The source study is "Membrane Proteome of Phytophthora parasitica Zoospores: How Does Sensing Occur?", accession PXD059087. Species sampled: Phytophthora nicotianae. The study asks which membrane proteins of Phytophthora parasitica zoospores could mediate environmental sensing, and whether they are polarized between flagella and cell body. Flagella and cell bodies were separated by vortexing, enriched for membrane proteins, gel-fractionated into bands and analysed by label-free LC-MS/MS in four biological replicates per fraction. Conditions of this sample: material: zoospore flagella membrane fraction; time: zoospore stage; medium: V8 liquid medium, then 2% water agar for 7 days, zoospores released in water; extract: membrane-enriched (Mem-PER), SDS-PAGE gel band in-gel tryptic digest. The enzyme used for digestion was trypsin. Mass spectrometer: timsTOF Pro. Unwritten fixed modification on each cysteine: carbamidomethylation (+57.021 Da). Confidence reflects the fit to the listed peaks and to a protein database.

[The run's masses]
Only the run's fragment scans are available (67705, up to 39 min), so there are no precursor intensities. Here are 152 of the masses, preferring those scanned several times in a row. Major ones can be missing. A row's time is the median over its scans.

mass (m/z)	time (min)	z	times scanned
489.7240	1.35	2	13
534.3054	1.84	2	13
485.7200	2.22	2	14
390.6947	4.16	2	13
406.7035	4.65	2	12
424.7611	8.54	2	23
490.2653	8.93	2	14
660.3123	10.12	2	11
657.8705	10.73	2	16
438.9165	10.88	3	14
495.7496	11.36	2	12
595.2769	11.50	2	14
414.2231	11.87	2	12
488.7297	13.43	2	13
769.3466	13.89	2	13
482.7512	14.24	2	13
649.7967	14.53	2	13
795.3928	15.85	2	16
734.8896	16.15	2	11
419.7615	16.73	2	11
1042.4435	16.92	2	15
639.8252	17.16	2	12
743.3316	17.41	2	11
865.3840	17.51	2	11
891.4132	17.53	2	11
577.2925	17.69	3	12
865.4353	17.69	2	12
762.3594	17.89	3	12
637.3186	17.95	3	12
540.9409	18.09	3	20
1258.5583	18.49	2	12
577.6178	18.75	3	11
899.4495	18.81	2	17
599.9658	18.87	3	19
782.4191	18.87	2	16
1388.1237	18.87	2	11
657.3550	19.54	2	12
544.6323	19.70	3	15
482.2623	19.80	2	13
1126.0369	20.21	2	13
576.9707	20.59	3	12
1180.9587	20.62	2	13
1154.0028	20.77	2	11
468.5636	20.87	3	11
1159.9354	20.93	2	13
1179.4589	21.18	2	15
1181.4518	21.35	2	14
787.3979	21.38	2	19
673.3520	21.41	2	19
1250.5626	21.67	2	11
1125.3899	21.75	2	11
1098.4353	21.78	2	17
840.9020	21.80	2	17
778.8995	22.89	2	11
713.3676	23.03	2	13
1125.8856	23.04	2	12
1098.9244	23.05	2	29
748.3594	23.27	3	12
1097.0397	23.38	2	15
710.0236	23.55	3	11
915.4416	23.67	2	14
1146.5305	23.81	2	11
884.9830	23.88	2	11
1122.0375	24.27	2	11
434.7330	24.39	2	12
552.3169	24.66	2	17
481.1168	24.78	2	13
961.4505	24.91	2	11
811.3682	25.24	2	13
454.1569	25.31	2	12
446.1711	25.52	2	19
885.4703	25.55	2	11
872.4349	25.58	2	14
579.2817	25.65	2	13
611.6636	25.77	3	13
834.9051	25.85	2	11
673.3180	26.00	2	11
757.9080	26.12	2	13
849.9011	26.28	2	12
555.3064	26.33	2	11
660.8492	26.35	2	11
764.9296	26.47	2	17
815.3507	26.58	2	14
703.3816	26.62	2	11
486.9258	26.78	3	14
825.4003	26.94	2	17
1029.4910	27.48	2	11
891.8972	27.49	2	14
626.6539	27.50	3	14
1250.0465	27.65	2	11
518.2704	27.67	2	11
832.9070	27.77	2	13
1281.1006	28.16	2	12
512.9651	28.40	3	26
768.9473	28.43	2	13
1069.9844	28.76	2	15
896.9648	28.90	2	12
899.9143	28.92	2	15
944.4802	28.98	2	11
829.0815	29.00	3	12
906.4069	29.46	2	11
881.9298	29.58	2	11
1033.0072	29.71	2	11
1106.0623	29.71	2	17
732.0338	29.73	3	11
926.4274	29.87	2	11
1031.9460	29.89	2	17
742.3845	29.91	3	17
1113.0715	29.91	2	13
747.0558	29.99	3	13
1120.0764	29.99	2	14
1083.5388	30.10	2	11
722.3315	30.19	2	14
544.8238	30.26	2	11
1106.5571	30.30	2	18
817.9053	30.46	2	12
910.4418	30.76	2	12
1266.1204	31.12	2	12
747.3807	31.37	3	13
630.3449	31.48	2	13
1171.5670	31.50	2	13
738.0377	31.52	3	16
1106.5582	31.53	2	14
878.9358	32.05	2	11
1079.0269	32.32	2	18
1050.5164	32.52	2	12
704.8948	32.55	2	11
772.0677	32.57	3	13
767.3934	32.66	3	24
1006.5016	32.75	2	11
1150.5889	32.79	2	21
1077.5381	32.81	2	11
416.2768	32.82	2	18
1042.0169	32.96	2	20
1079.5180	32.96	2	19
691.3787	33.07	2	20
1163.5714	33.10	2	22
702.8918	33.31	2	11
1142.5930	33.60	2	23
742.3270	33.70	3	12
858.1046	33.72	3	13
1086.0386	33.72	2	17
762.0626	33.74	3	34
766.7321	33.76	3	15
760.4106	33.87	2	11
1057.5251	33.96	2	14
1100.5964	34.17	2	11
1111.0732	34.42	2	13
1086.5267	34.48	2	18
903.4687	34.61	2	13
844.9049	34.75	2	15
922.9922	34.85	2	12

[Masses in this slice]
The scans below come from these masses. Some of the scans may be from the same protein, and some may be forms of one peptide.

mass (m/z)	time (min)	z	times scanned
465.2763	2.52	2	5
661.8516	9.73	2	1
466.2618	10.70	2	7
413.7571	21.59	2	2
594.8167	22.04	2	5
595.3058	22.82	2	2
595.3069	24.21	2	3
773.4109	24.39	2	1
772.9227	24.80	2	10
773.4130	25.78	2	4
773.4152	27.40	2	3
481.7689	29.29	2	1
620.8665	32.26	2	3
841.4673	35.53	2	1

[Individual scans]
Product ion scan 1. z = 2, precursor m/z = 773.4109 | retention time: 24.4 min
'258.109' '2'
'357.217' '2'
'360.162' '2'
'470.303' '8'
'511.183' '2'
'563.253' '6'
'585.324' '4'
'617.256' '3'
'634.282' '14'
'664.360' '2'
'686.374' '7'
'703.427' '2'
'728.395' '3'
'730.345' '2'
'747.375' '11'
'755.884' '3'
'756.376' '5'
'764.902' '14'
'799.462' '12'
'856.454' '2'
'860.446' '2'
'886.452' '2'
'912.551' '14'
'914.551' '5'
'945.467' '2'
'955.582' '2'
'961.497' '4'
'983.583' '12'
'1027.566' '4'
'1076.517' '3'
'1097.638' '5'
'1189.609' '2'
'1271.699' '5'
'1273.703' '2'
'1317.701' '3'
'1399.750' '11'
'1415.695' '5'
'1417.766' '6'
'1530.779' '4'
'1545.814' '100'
Explained peaks: 563.253 (y5), 634.282 (y6), 747.375 (y7), 860.446 (y8), 961.497 (y9), 1076.517 (y10), 1189.609 (y11), 1317.701 (y12), 357.217 (b3), 470.303 (b4), 585.324 (b5), 686.374 (b6), 799.462 (b7), 912.551 (b8), 983.583 (b9), 1097.638 (b10), 1271.699 (b12), 1399.750 (b13), 258.109 (y2-NH3), 617.256 (y6-NH3), 730.345 (y7-NH3), 1415.695 (y13-NH3), 955.582 (a9), 764.902 (parent-NH3^2+), 1545.814 (parent)
Putative peptide: IDKIN(deam)TLLANSSQQ
Confidence: very strong, 99%

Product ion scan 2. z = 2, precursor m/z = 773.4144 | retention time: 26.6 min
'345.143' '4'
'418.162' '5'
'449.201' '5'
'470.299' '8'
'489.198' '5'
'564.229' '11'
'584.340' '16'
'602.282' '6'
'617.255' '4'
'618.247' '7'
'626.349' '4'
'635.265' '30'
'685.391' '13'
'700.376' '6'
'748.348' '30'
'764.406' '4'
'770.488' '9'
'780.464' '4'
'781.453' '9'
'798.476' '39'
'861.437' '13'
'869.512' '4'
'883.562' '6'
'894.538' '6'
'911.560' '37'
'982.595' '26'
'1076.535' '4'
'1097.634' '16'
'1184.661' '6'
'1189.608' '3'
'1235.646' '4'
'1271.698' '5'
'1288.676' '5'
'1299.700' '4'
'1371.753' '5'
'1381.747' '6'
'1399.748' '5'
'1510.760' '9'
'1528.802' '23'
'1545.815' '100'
The same precursor as scan 1, but 2 min later. A modification may sit on another residue here, which would move the fragments between the two sites. Shared peaks include that scan's b4, b10, b12, b13, y10 and y11.
Explained peaks: 449.201 (y4), 564.229 (y5), 635.265 (y6), 748.348 (y7), 861.437 (y8), 1076.535 (y10), 1189.608 (y11), 470.299 (b4), 584.340 (b5), 685.391 (b6), 798.476 (b7), 911.560 (b8), 982.595 (b9), 1097.634 (b10), 1184.661 (b11), 1271.698 (b12), 1399.748 (b13), 700.376 (b13^2+), 345.143 (y3-NH3), 617.255 (y6-H2O), 618.247 (y6-NH3), 1299.700 (y12-H2O), 780.464 (b7-H2O), 781.453 (b7-NH3), 894.538 (b8-NH3), 1381.747 (b13-H2O), 883.562 (a8), 1371.753 (a13), 764.406 (parent-H2O^2+), 1545.815 (parent), 418.162 (int(N(deam)SSQ))
Putative peptide: IDKINTLLAN(deam)SSQQ
Confidence: very strong, 99%

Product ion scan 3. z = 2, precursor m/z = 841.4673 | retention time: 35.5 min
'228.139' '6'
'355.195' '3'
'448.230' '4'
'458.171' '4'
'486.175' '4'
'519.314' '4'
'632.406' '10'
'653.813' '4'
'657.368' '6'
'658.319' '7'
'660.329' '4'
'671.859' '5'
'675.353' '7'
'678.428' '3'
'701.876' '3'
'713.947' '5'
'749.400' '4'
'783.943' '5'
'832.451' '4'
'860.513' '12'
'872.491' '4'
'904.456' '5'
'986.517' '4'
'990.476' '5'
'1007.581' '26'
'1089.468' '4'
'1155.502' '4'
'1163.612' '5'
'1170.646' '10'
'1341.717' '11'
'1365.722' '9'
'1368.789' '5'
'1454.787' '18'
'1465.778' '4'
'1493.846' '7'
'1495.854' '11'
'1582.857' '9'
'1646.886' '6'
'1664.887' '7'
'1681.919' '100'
Explained peaks: 519.314 (y5), 632.406 (y6), 860.513 (y8), 1007.581 (y9), 1170.646 (y10), 1341.717 (y12), 1454.787 (y13), 1582.857 (y14), 675.353 (b6), 1163.612 (b10), 658.319 (b6-NH3), 832.451 (parent-H2O^2+), 1681.919 (parent)
Putative peptide: VQIGNYFIDLSLATK
Confidence: very strong, 99%

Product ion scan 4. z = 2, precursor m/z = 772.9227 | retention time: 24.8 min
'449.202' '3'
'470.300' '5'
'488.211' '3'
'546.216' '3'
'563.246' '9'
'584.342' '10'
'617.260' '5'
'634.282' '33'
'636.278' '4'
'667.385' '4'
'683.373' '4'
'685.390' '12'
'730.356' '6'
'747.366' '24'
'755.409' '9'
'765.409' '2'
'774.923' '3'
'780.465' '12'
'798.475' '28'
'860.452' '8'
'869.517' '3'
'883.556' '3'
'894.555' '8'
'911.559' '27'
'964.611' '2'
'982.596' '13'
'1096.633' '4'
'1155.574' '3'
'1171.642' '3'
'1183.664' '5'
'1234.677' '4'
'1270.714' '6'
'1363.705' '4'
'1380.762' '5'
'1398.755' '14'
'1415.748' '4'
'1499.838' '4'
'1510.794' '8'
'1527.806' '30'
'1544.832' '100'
Compared with scan 1, this peptide measures about 0.98 Da lighter. Recurring here: that scan's b4, y5, y6, y7 and y8. Shifted by that mass: scan 1's b5 to 584.342, b6 to 685.390, b7 to 798.475, b8 to 911.559, b9 to 982.596.
Explained peaks: 449.202 (y4), 563.246 (y5), 634.282 (y6), 747.366 (y7), 860.452 (y8), 470.300 (b4), 584.342 (b5), 685.390 (b6), 798.475 (b7), 911.559 (b8), 982.596 (b9), 1096.633 (b10), 1183.664 (b11), 1270.714 (b12), 1398.755 (b13), 546.216 (y5-NH3), 617.260 (y6-NH3), 667.385 (b6-H2O), 780.465 (b7-H2O), 1380.762 (b13-H2O), 1544.832 (parent)
Putative peptide: IDKINTLLANSSQQ
Confidence: very strong, 99%

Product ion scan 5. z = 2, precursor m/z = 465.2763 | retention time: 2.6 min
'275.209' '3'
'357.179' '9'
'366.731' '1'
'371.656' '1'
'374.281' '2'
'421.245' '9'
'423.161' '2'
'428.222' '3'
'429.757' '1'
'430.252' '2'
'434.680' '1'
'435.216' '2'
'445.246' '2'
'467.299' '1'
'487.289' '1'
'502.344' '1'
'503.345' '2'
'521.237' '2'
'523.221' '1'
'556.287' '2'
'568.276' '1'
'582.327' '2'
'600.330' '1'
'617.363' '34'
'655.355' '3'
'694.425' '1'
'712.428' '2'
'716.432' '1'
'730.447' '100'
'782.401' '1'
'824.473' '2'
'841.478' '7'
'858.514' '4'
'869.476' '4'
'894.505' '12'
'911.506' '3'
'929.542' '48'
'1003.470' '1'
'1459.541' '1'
Explained peaks: 275.209 (y2), 374.281 (y3), 502.344 (y4), 617.363 (y5), 730.447 (y6), 858.514 (y7), 429.757 (y7^2+), 428.222 (b4), 556.287 (b5), 655.355 (b6), 600.330 (y5-NH3), 712.428 (y6-H2O), 841.478 (y7-NH3), 421.245 (y7-NH3^2+), 357.179 (int(QLD))
Putative peptide: AQLDQVKK
Confidence: very strong, 99%

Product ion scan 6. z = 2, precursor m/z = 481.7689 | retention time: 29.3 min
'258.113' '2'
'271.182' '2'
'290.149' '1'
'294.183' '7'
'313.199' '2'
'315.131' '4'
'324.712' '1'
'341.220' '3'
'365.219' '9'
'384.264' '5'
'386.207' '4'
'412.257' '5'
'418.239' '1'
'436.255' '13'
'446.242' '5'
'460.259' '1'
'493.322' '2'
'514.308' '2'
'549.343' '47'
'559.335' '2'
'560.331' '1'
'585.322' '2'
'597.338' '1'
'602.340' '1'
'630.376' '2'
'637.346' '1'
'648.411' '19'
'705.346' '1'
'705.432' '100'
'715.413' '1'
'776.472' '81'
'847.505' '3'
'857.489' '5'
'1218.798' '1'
Explained peaks: 294.183 (y2), 365.219 (y3), 436.255 (y4), 549.343 (y5), 648.411 (y6), 324.712 (y6^2+), 705.432 (y7), 776.472 (y8), 847.505 (y9), 258.113 (b3), 315.131 (b4), 290.149 (int(AAF)), 341.220 (int(AGVI))
Putative peptide: DAAGVIAAFK
Confidence: very strong, 99%

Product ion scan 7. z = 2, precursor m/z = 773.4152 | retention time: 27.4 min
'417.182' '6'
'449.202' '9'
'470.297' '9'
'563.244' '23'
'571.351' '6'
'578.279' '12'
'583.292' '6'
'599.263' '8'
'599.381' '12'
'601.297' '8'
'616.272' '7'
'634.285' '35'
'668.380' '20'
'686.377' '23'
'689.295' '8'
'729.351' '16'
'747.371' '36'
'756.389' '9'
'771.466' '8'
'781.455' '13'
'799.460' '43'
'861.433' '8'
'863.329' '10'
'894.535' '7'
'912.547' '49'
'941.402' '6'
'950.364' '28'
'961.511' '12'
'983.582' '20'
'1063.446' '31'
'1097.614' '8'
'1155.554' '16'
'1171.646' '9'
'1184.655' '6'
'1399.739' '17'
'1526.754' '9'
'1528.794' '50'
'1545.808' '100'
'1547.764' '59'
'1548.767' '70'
Same precursor as scan 2. A modification may sit on another residue here, which would move the fragments between the two sites. Shared peaks include scan 2's b4, b10, b11, b13 and y4.
Explained peaks: 449.202 (y4), 563.244 (y5), 634.285 (y6), 747.371 (y7), 961.511 (y9), 470.297 (b4), 686.377 (b6), 799.460 (b7), 912.547 (b8), 983.582 (b9), 1097.614 (b10), 1184.655 (b11), 1399.739 (b13), 616.272 (y6-H2O), 729.351 (y7-H2O), 781.455 (b7-H2O), 894.535 (b8-H2O), 771.466 (a7)
Putative peptide: IDKIN(deam)TLLANSSQQ
Confidence: strong, 95%

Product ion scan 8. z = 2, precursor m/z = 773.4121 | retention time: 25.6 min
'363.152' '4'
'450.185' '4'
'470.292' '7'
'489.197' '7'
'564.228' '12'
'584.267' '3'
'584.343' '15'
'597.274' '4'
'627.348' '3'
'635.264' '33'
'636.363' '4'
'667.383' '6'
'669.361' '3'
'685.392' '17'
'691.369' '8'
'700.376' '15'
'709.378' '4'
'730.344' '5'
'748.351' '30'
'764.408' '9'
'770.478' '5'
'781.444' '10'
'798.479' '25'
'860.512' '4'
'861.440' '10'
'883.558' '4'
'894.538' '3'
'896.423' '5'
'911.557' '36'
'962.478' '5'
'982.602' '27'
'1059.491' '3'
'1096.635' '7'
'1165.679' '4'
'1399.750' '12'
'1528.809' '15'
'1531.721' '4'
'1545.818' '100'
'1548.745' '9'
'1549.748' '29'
Same precursor as scan 2. A modification may sit on another residue here, which would move the fragments between the two sites. Recurring here: scan 2's b8, b9, b13, b13^2+, y5, y6, y7 and y8.
Explained peaks: 363.152 (y3), 450.185 (y4), 564.228 (y5), 635.264 (y6), 748.351 (y7), 861.440 (y8), 962.478 (y9), 470.292 (b4), 584.343 (b5), 685.392 (b6), 798.479 (b7), 911.557 (b8), 982.602 (b9), 1096.635 (b10), 1399.750 (b13), 700.376 (b13^2+), 730.344 (y7-H2O), 1059.491 (y10-NH3), 667.383 (b6-H2O), 781.444 (b7-NH3), 894.538 (b8-NH3), 1165.679 (b11-H2O), 627.348 (b12-NH3^2+), 691.369 (b13-H2O^2+), 770.478 (a7), 764.408 (parent-H2O^2+), 1545.818 (parent)
Putative peptide: IDKINTLLANSSQ(deam)Q
Confidence: very strong, 98%

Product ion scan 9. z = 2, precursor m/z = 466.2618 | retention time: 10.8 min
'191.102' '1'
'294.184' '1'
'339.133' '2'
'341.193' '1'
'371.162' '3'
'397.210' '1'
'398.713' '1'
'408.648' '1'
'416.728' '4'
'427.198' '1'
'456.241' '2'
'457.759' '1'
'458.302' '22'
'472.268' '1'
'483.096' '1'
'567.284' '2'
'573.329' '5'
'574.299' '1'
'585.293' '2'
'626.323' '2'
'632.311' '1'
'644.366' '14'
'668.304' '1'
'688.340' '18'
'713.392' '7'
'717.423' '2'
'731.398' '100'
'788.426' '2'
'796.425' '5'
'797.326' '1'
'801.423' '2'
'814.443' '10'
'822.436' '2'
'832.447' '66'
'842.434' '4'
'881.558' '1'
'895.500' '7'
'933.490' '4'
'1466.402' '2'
Explained peaks: 458.302 (y4), 573.329 (y5), 644.366 (y6), 731.398 (y7), 832.447 (y8), 416.728 (y8^2+), 713.392 (y7-H2O), 814.443 (y8-H2O), 371.162 (int(SADP)), 397.210 (int(ADPL))
Putative peptide: VTSADPLTK
Confidence: very strong, 99%

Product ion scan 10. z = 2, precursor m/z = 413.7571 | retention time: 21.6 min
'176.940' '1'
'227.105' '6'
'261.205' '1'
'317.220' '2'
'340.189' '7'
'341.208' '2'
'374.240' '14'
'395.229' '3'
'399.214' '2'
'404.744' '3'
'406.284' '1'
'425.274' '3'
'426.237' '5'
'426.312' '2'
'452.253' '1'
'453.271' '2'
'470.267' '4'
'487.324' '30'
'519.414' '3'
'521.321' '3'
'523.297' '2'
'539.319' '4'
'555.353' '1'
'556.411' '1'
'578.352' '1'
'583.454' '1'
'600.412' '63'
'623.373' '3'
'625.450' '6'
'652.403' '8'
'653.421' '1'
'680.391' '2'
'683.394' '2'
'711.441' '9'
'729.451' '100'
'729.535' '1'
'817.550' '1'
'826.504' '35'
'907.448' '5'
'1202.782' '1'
Explained peaks: 317.220 (y3), 374.240 (y4), 487.324 (y5), 600.412 (y6), 729.451 (y7), 227.105 (b2), 340.189 (b3), 453.271 (b4), 680.391 (b7), 711.441 (y7-H2O), 425.274 (a4), 652.403 (a7), 404.744 (parent-H2O^2+), 826.504 (parent)
Putative peptide: PEILGGLK
Confidence: very strong, 99%

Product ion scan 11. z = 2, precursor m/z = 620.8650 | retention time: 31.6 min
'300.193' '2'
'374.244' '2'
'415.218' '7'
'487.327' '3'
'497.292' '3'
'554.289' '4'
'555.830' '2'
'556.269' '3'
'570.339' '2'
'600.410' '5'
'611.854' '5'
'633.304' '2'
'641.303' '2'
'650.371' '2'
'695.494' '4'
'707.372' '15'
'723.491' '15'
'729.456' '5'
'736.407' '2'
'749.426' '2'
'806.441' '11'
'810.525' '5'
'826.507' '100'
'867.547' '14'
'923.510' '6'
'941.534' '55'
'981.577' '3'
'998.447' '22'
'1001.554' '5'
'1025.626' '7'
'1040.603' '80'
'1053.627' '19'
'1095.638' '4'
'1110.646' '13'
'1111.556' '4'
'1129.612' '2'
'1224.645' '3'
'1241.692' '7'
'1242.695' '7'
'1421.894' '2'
Against scan 10, this peptide measures about 414.22 Da heavier. Shared peaks include that scan's y4, y5, y6 and y7.
Explained peaks: 374.244 (y4), 487.327 (y5), 600.410 (y6), 729.456 (y7), 826.507 (y8), 941.534 (y9), 1040.603 (y10), 570.339 (y11^2+), 300.193 (b3), 415.218 (b4), 611.854 (parent-H2O^2+)
Putative peptide: TVVDPEILGGLK
Confidence: very strong, 99%

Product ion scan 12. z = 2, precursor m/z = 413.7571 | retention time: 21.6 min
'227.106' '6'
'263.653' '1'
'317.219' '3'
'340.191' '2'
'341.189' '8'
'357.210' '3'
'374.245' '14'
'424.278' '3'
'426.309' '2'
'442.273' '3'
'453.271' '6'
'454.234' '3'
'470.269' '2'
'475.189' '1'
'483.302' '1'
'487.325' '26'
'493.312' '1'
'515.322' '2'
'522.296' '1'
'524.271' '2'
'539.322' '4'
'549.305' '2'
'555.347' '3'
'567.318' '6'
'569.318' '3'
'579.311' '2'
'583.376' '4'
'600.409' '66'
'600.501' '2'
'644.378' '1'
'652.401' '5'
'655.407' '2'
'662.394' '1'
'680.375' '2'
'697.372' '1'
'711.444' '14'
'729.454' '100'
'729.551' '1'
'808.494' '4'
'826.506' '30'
Same precursor as scan 10 and at about the same time. The peaks in common include scan 10's b2, b3, b4, y3, y4, y5, y6 and y7.
Explained peaks: 317.219 (y3), 374.245 (y4), 487.325 (y5), 600.409 (y6), 729.454 (y7), 227.106 (b2), 340.191 (b3), 453.271 (b4), 567.318 (b6), 357.210 (y4-NH3), 583.376 (y6-NH3), 711.444 (y7-H2O), 549.305 (b6-H2O), 662.394 (b7-H2O), 539.322 (a6), 826.506 (parent)
Putative peptide: PEILGGLK
Confidence: very strong, 99%

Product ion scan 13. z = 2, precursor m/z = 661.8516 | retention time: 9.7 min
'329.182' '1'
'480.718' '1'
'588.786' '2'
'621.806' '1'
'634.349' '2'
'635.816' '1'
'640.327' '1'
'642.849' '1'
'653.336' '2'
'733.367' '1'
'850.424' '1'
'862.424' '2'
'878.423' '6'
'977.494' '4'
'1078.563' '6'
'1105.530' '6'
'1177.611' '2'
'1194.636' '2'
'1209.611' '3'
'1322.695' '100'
Explained peaks: 1078.563 (y10), 1209.611 (y11), 878.423 (b8), 977.494 (b9), 1105.530 (b10), 588.786 (b11^2+), 329.182 (y3-NH3), 850.424 (a8), 653.336 (parent-NH3^2+), 1322.695 (parent)
Putative peptide: LMGAYRGEVQAK
Confidence: very strong, 99%

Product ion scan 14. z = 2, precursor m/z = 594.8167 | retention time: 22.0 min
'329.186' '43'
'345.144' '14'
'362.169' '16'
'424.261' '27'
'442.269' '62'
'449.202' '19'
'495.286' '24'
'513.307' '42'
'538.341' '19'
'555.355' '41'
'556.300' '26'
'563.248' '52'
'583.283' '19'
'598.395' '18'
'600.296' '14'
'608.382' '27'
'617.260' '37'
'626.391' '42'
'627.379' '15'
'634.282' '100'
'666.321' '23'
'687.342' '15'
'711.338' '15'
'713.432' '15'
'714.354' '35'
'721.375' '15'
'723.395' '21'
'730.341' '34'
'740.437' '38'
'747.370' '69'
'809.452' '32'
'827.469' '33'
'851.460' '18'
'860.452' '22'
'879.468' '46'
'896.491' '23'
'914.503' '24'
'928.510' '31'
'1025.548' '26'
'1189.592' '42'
Relative to scan 4, this peptide measures about 356.21 Da lighter. Recurring here: that scan's y4, y5, y6, y7 and y8. Shifted by that mass: that scan's b6 to 329.186 (b3 here), b7 to 442.269 (b4 here), b8 to 555.355 (b5 here), b9 to 626.391 (b6 here), b10 to 740.437 (b7 here).
Explained peaks: 362.169 (y3), 449.202 (y4), 563.248 (y5), 634.282 (y6), 747.370 (y7), 860.452 (y8), 329.186 (b3), 442.269 (b4), 555.355 (b5), 626.391 (b6), 740.437 (b7), 827.469 (b8), 914.503 (b9), 345.144 (y3-NH3), 617.260 (y6-NH3), 730.341 (y7-NH3), 424.261 (b4-H2O), 608.382 (b6-H2O), 809.452 (b8-H2O), 896.491 (b9-H2O), 598.395 (a6)
Putative peptide: INTLLANSSQQ
Confidence: very strong, 99%

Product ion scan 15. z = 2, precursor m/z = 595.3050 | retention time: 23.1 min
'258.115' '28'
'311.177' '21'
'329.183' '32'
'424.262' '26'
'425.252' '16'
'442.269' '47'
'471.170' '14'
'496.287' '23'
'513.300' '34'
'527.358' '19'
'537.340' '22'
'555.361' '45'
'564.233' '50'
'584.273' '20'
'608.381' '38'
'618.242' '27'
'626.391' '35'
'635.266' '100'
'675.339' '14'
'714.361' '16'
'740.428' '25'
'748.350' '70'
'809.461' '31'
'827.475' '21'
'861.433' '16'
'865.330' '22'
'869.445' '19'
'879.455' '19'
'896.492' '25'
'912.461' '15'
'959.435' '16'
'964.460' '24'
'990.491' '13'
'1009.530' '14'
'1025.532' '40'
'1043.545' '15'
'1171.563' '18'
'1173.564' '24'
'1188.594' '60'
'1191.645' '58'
Against scan 14, the neutral mass is about 0.98 Da heavier. The peaks in common include that scan's b3, b4, b5, b6, b7 and b8. Shifted by that mass: that scan's y5 to 564.233, y6 to 635.266, y7 to 748.350, y8 to 861.433.
Explained peaks: 564.233 (y5), 635.266 (y6), 748.350 (y7), 861.433 (y8), 329.183 (b3), 442.269 (b4), 555.361 (b5), 626.391 (b6), 740.428 (b7), 827.475 (b8), 1043.545 (b10), 618.242 (y6-NH3), 311.177 (b3-H2O), 424.262 (b4-H2O), 537.340 (b5-H2O), 608.381 (b6-H2O), 809.461 (b8-H2O), 896.492 (b9-H2O), 1025.532 (b10-H2O), 527.358 (a5)
Putative peptide: INTLLANSSQ(deam)Q
Confidence: very strong, 98%

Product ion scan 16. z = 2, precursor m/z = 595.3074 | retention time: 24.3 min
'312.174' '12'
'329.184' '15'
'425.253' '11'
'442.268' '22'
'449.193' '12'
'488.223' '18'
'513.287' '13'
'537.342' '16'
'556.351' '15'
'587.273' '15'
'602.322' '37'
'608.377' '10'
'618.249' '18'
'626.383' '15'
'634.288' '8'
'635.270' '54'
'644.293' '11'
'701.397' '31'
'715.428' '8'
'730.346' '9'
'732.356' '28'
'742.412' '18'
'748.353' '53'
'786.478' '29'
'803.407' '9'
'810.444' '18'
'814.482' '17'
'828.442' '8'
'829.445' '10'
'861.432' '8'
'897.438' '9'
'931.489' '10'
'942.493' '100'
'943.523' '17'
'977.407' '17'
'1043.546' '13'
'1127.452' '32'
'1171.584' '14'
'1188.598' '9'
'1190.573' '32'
The same precursor as scan 15. A modification may sit on another residue here, which would move the fragments between the two sites. The peaks in common include scan 15's b3, b4, b6, b10, y6, y7 and y8.
Explained peaks: 449.193 (y4), 635.270 (y6), 748.353 (y7), 861.432 (y8), 329.184 (b3), 442.268 (b4), 626.383 (b6), 828.442 (b8), 1043.546 (b10), 730.346 (y7-H2O), 537.342 (b5-H2O), 608.377 (b6-H2O), 810.444 (b8-H2O)
Putative peptide: INTLLAN(deam)SSQQ
Confidence: strong, 85%
Lower-ranked matches: INTLLANSSQ(deam)Q (very weak, 10%)

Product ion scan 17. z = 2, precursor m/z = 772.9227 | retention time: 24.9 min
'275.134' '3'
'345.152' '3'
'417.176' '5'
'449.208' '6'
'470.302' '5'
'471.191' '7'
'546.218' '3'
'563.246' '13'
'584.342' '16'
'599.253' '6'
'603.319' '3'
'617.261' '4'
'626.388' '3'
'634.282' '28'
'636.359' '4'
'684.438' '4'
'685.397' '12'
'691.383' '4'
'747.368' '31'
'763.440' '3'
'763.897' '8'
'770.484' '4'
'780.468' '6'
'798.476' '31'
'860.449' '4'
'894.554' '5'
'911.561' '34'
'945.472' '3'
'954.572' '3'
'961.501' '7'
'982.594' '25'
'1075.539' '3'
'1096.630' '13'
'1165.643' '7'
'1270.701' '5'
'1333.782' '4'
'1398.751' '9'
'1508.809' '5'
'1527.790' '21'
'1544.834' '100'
The same precursor as scan 4 and at about the same time. The peaks in common include scan 4's b10, b12, b13, y4, y5, y6, y7 and y8.
Explained peaks: 275.134 (y2), 449.208 (y4), 563.246 (y5), 634.282 (y6), 747.368 (y7), 860.449 (y8), 961.501 (y9), 1075.539 (y10), 470.302 (b4), 584.342 (b5), 685.397 (b6), 798.476 (b7), 911.561 (b8), 982.594 (b9), 1096.630 (b10), 1270.701 (b12), 1398.751 (b13), 546.218 (y5-NH3), 617.261 (y6-NH3), 780.468 (b7-H2O), 1165.643 (b11-H2O), 691.383 (b13-NH3^2+), 770.484 (a7), 1544.834 (parent), 417.176 (int(NSSQ))
Putative peptide: IDKINTLLANSSQQ
Confidence: very strong, 99%

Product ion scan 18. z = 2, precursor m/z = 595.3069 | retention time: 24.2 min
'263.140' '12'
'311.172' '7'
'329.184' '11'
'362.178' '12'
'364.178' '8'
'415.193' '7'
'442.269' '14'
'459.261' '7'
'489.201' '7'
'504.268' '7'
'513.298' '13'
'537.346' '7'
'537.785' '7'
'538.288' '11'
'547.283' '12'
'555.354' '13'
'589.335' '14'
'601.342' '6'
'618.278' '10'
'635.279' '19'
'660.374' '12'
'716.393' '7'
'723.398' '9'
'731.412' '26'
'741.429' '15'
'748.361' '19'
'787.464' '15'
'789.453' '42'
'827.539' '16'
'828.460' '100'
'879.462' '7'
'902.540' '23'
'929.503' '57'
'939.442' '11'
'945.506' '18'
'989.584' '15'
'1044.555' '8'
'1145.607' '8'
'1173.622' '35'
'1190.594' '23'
Explained peaks: 329.184 (b3), 442.269 (b4), 555.354 (b5), 828.460 (b8), 311.172 (b3-H2O), 537.346 (b5-H2O)
Putative peptide: INTLLAN(deam)SSQQ
Confidence: weak, 40%
Lower-ranked matches: INTLLANSSQQ(deam) (very weak, 15%); INTLLANSSQ(deam)Q (very weak, 10%)

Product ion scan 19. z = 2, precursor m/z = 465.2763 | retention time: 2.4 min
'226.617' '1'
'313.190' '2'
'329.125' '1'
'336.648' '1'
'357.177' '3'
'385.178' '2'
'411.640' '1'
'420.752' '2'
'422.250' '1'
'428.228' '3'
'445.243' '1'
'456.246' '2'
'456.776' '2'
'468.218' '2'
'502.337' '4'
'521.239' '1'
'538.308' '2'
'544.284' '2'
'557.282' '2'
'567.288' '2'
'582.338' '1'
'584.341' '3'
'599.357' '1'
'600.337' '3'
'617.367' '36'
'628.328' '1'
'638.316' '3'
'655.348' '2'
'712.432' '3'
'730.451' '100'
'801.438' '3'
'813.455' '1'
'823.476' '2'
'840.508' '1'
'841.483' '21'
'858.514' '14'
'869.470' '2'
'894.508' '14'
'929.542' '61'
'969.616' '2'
Same precursor as scan 5 and at about the same time. Recurring here: scan 5's b6, y4, y5, y6 and y7.
Explained peaks: 502.337 (y4), 617.367 (y5), 730.451 (y6), 858.514 (y7), 313.190 (b3), 655.348 (b6), 599.357 (y5-H2O), 600.337 (y5-NH3), 840.508 (y7-H2O), 841.483 (y7-NH3), 420.752 (y7-H2O^2+), 638.316 (b6-NH3), 357.177 (int(QLD)), 456.246 (int(LDQV))
Putative peptide: AQLDQVKK
Confidence: very strong, 99%

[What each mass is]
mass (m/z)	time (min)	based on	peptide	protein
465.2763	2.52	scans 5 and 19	AQLDQVKK	ATP synthase F1, delta subunit (W2HKT2)
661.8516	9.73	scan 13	LMGAYRGEVQAK	ATP synthase F1, delta subunit (W2HKT2)
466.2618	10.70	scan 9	VTSADPLTK	ATP synthase F1, delta subunit (W2HKT2)
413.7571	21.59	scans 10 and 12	PEILGGLK	ATP synthase F1, delta subunit (W2HKT2)
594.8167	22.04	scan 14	INTLLANSSQQ	ATP synthase F1, delta subunit (W2HKT2)
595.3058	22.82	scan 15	INTLLANSSQ(deam)Q	ATP synthase F1, delta subunit (W2HKT2)
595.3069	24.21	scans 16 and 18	INTLLAN(deam)SSQQ (site uncertain)	ATP synthase F1, delta subunit (W2HKT2)
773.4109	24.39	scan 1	IDKIN(deam)TLLANSSQQ	ATP synthase F1, delta subunit (W2HKT2)
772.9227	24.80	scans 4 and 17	IDKINTLLANSSQQ	ATP synthase F1, delta subunit (W2HKT2)
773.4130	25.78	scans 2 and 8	IDKINTLLAN(deam)SSQQ	ATP synthase F1, delta subunit (W2HKT2)
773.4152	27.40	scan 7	IDKIN(deam)TLLANSSQQ	ATP synthase F1, delta subunit (W2HKT2)
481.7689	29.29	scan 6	DAAGVIAAFK	ATP synthase F1, delta subunit (W2HKT2)
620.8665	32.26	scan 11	TVVDPEILGGLK	ATP synthase F1, delta subunit (W2HKT2)
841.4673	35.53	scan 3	VQIGNYFIDLSLATK	ATP synthase F1, delta subunit (W2HKT2)

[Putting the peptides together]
- Scans 1, 2, 3, 4, 5, 6, 7, 8, 9, 10, 11, 12, 13, 14, 15, 16, 17 and 19: 9 peptides of ATP synthase F1, delta subunit (AM587_10004039, W2HKT2). These scans cover residues 136-145, 147-175 and 191-231 of its 231 residues. Scan 18 may belong here too.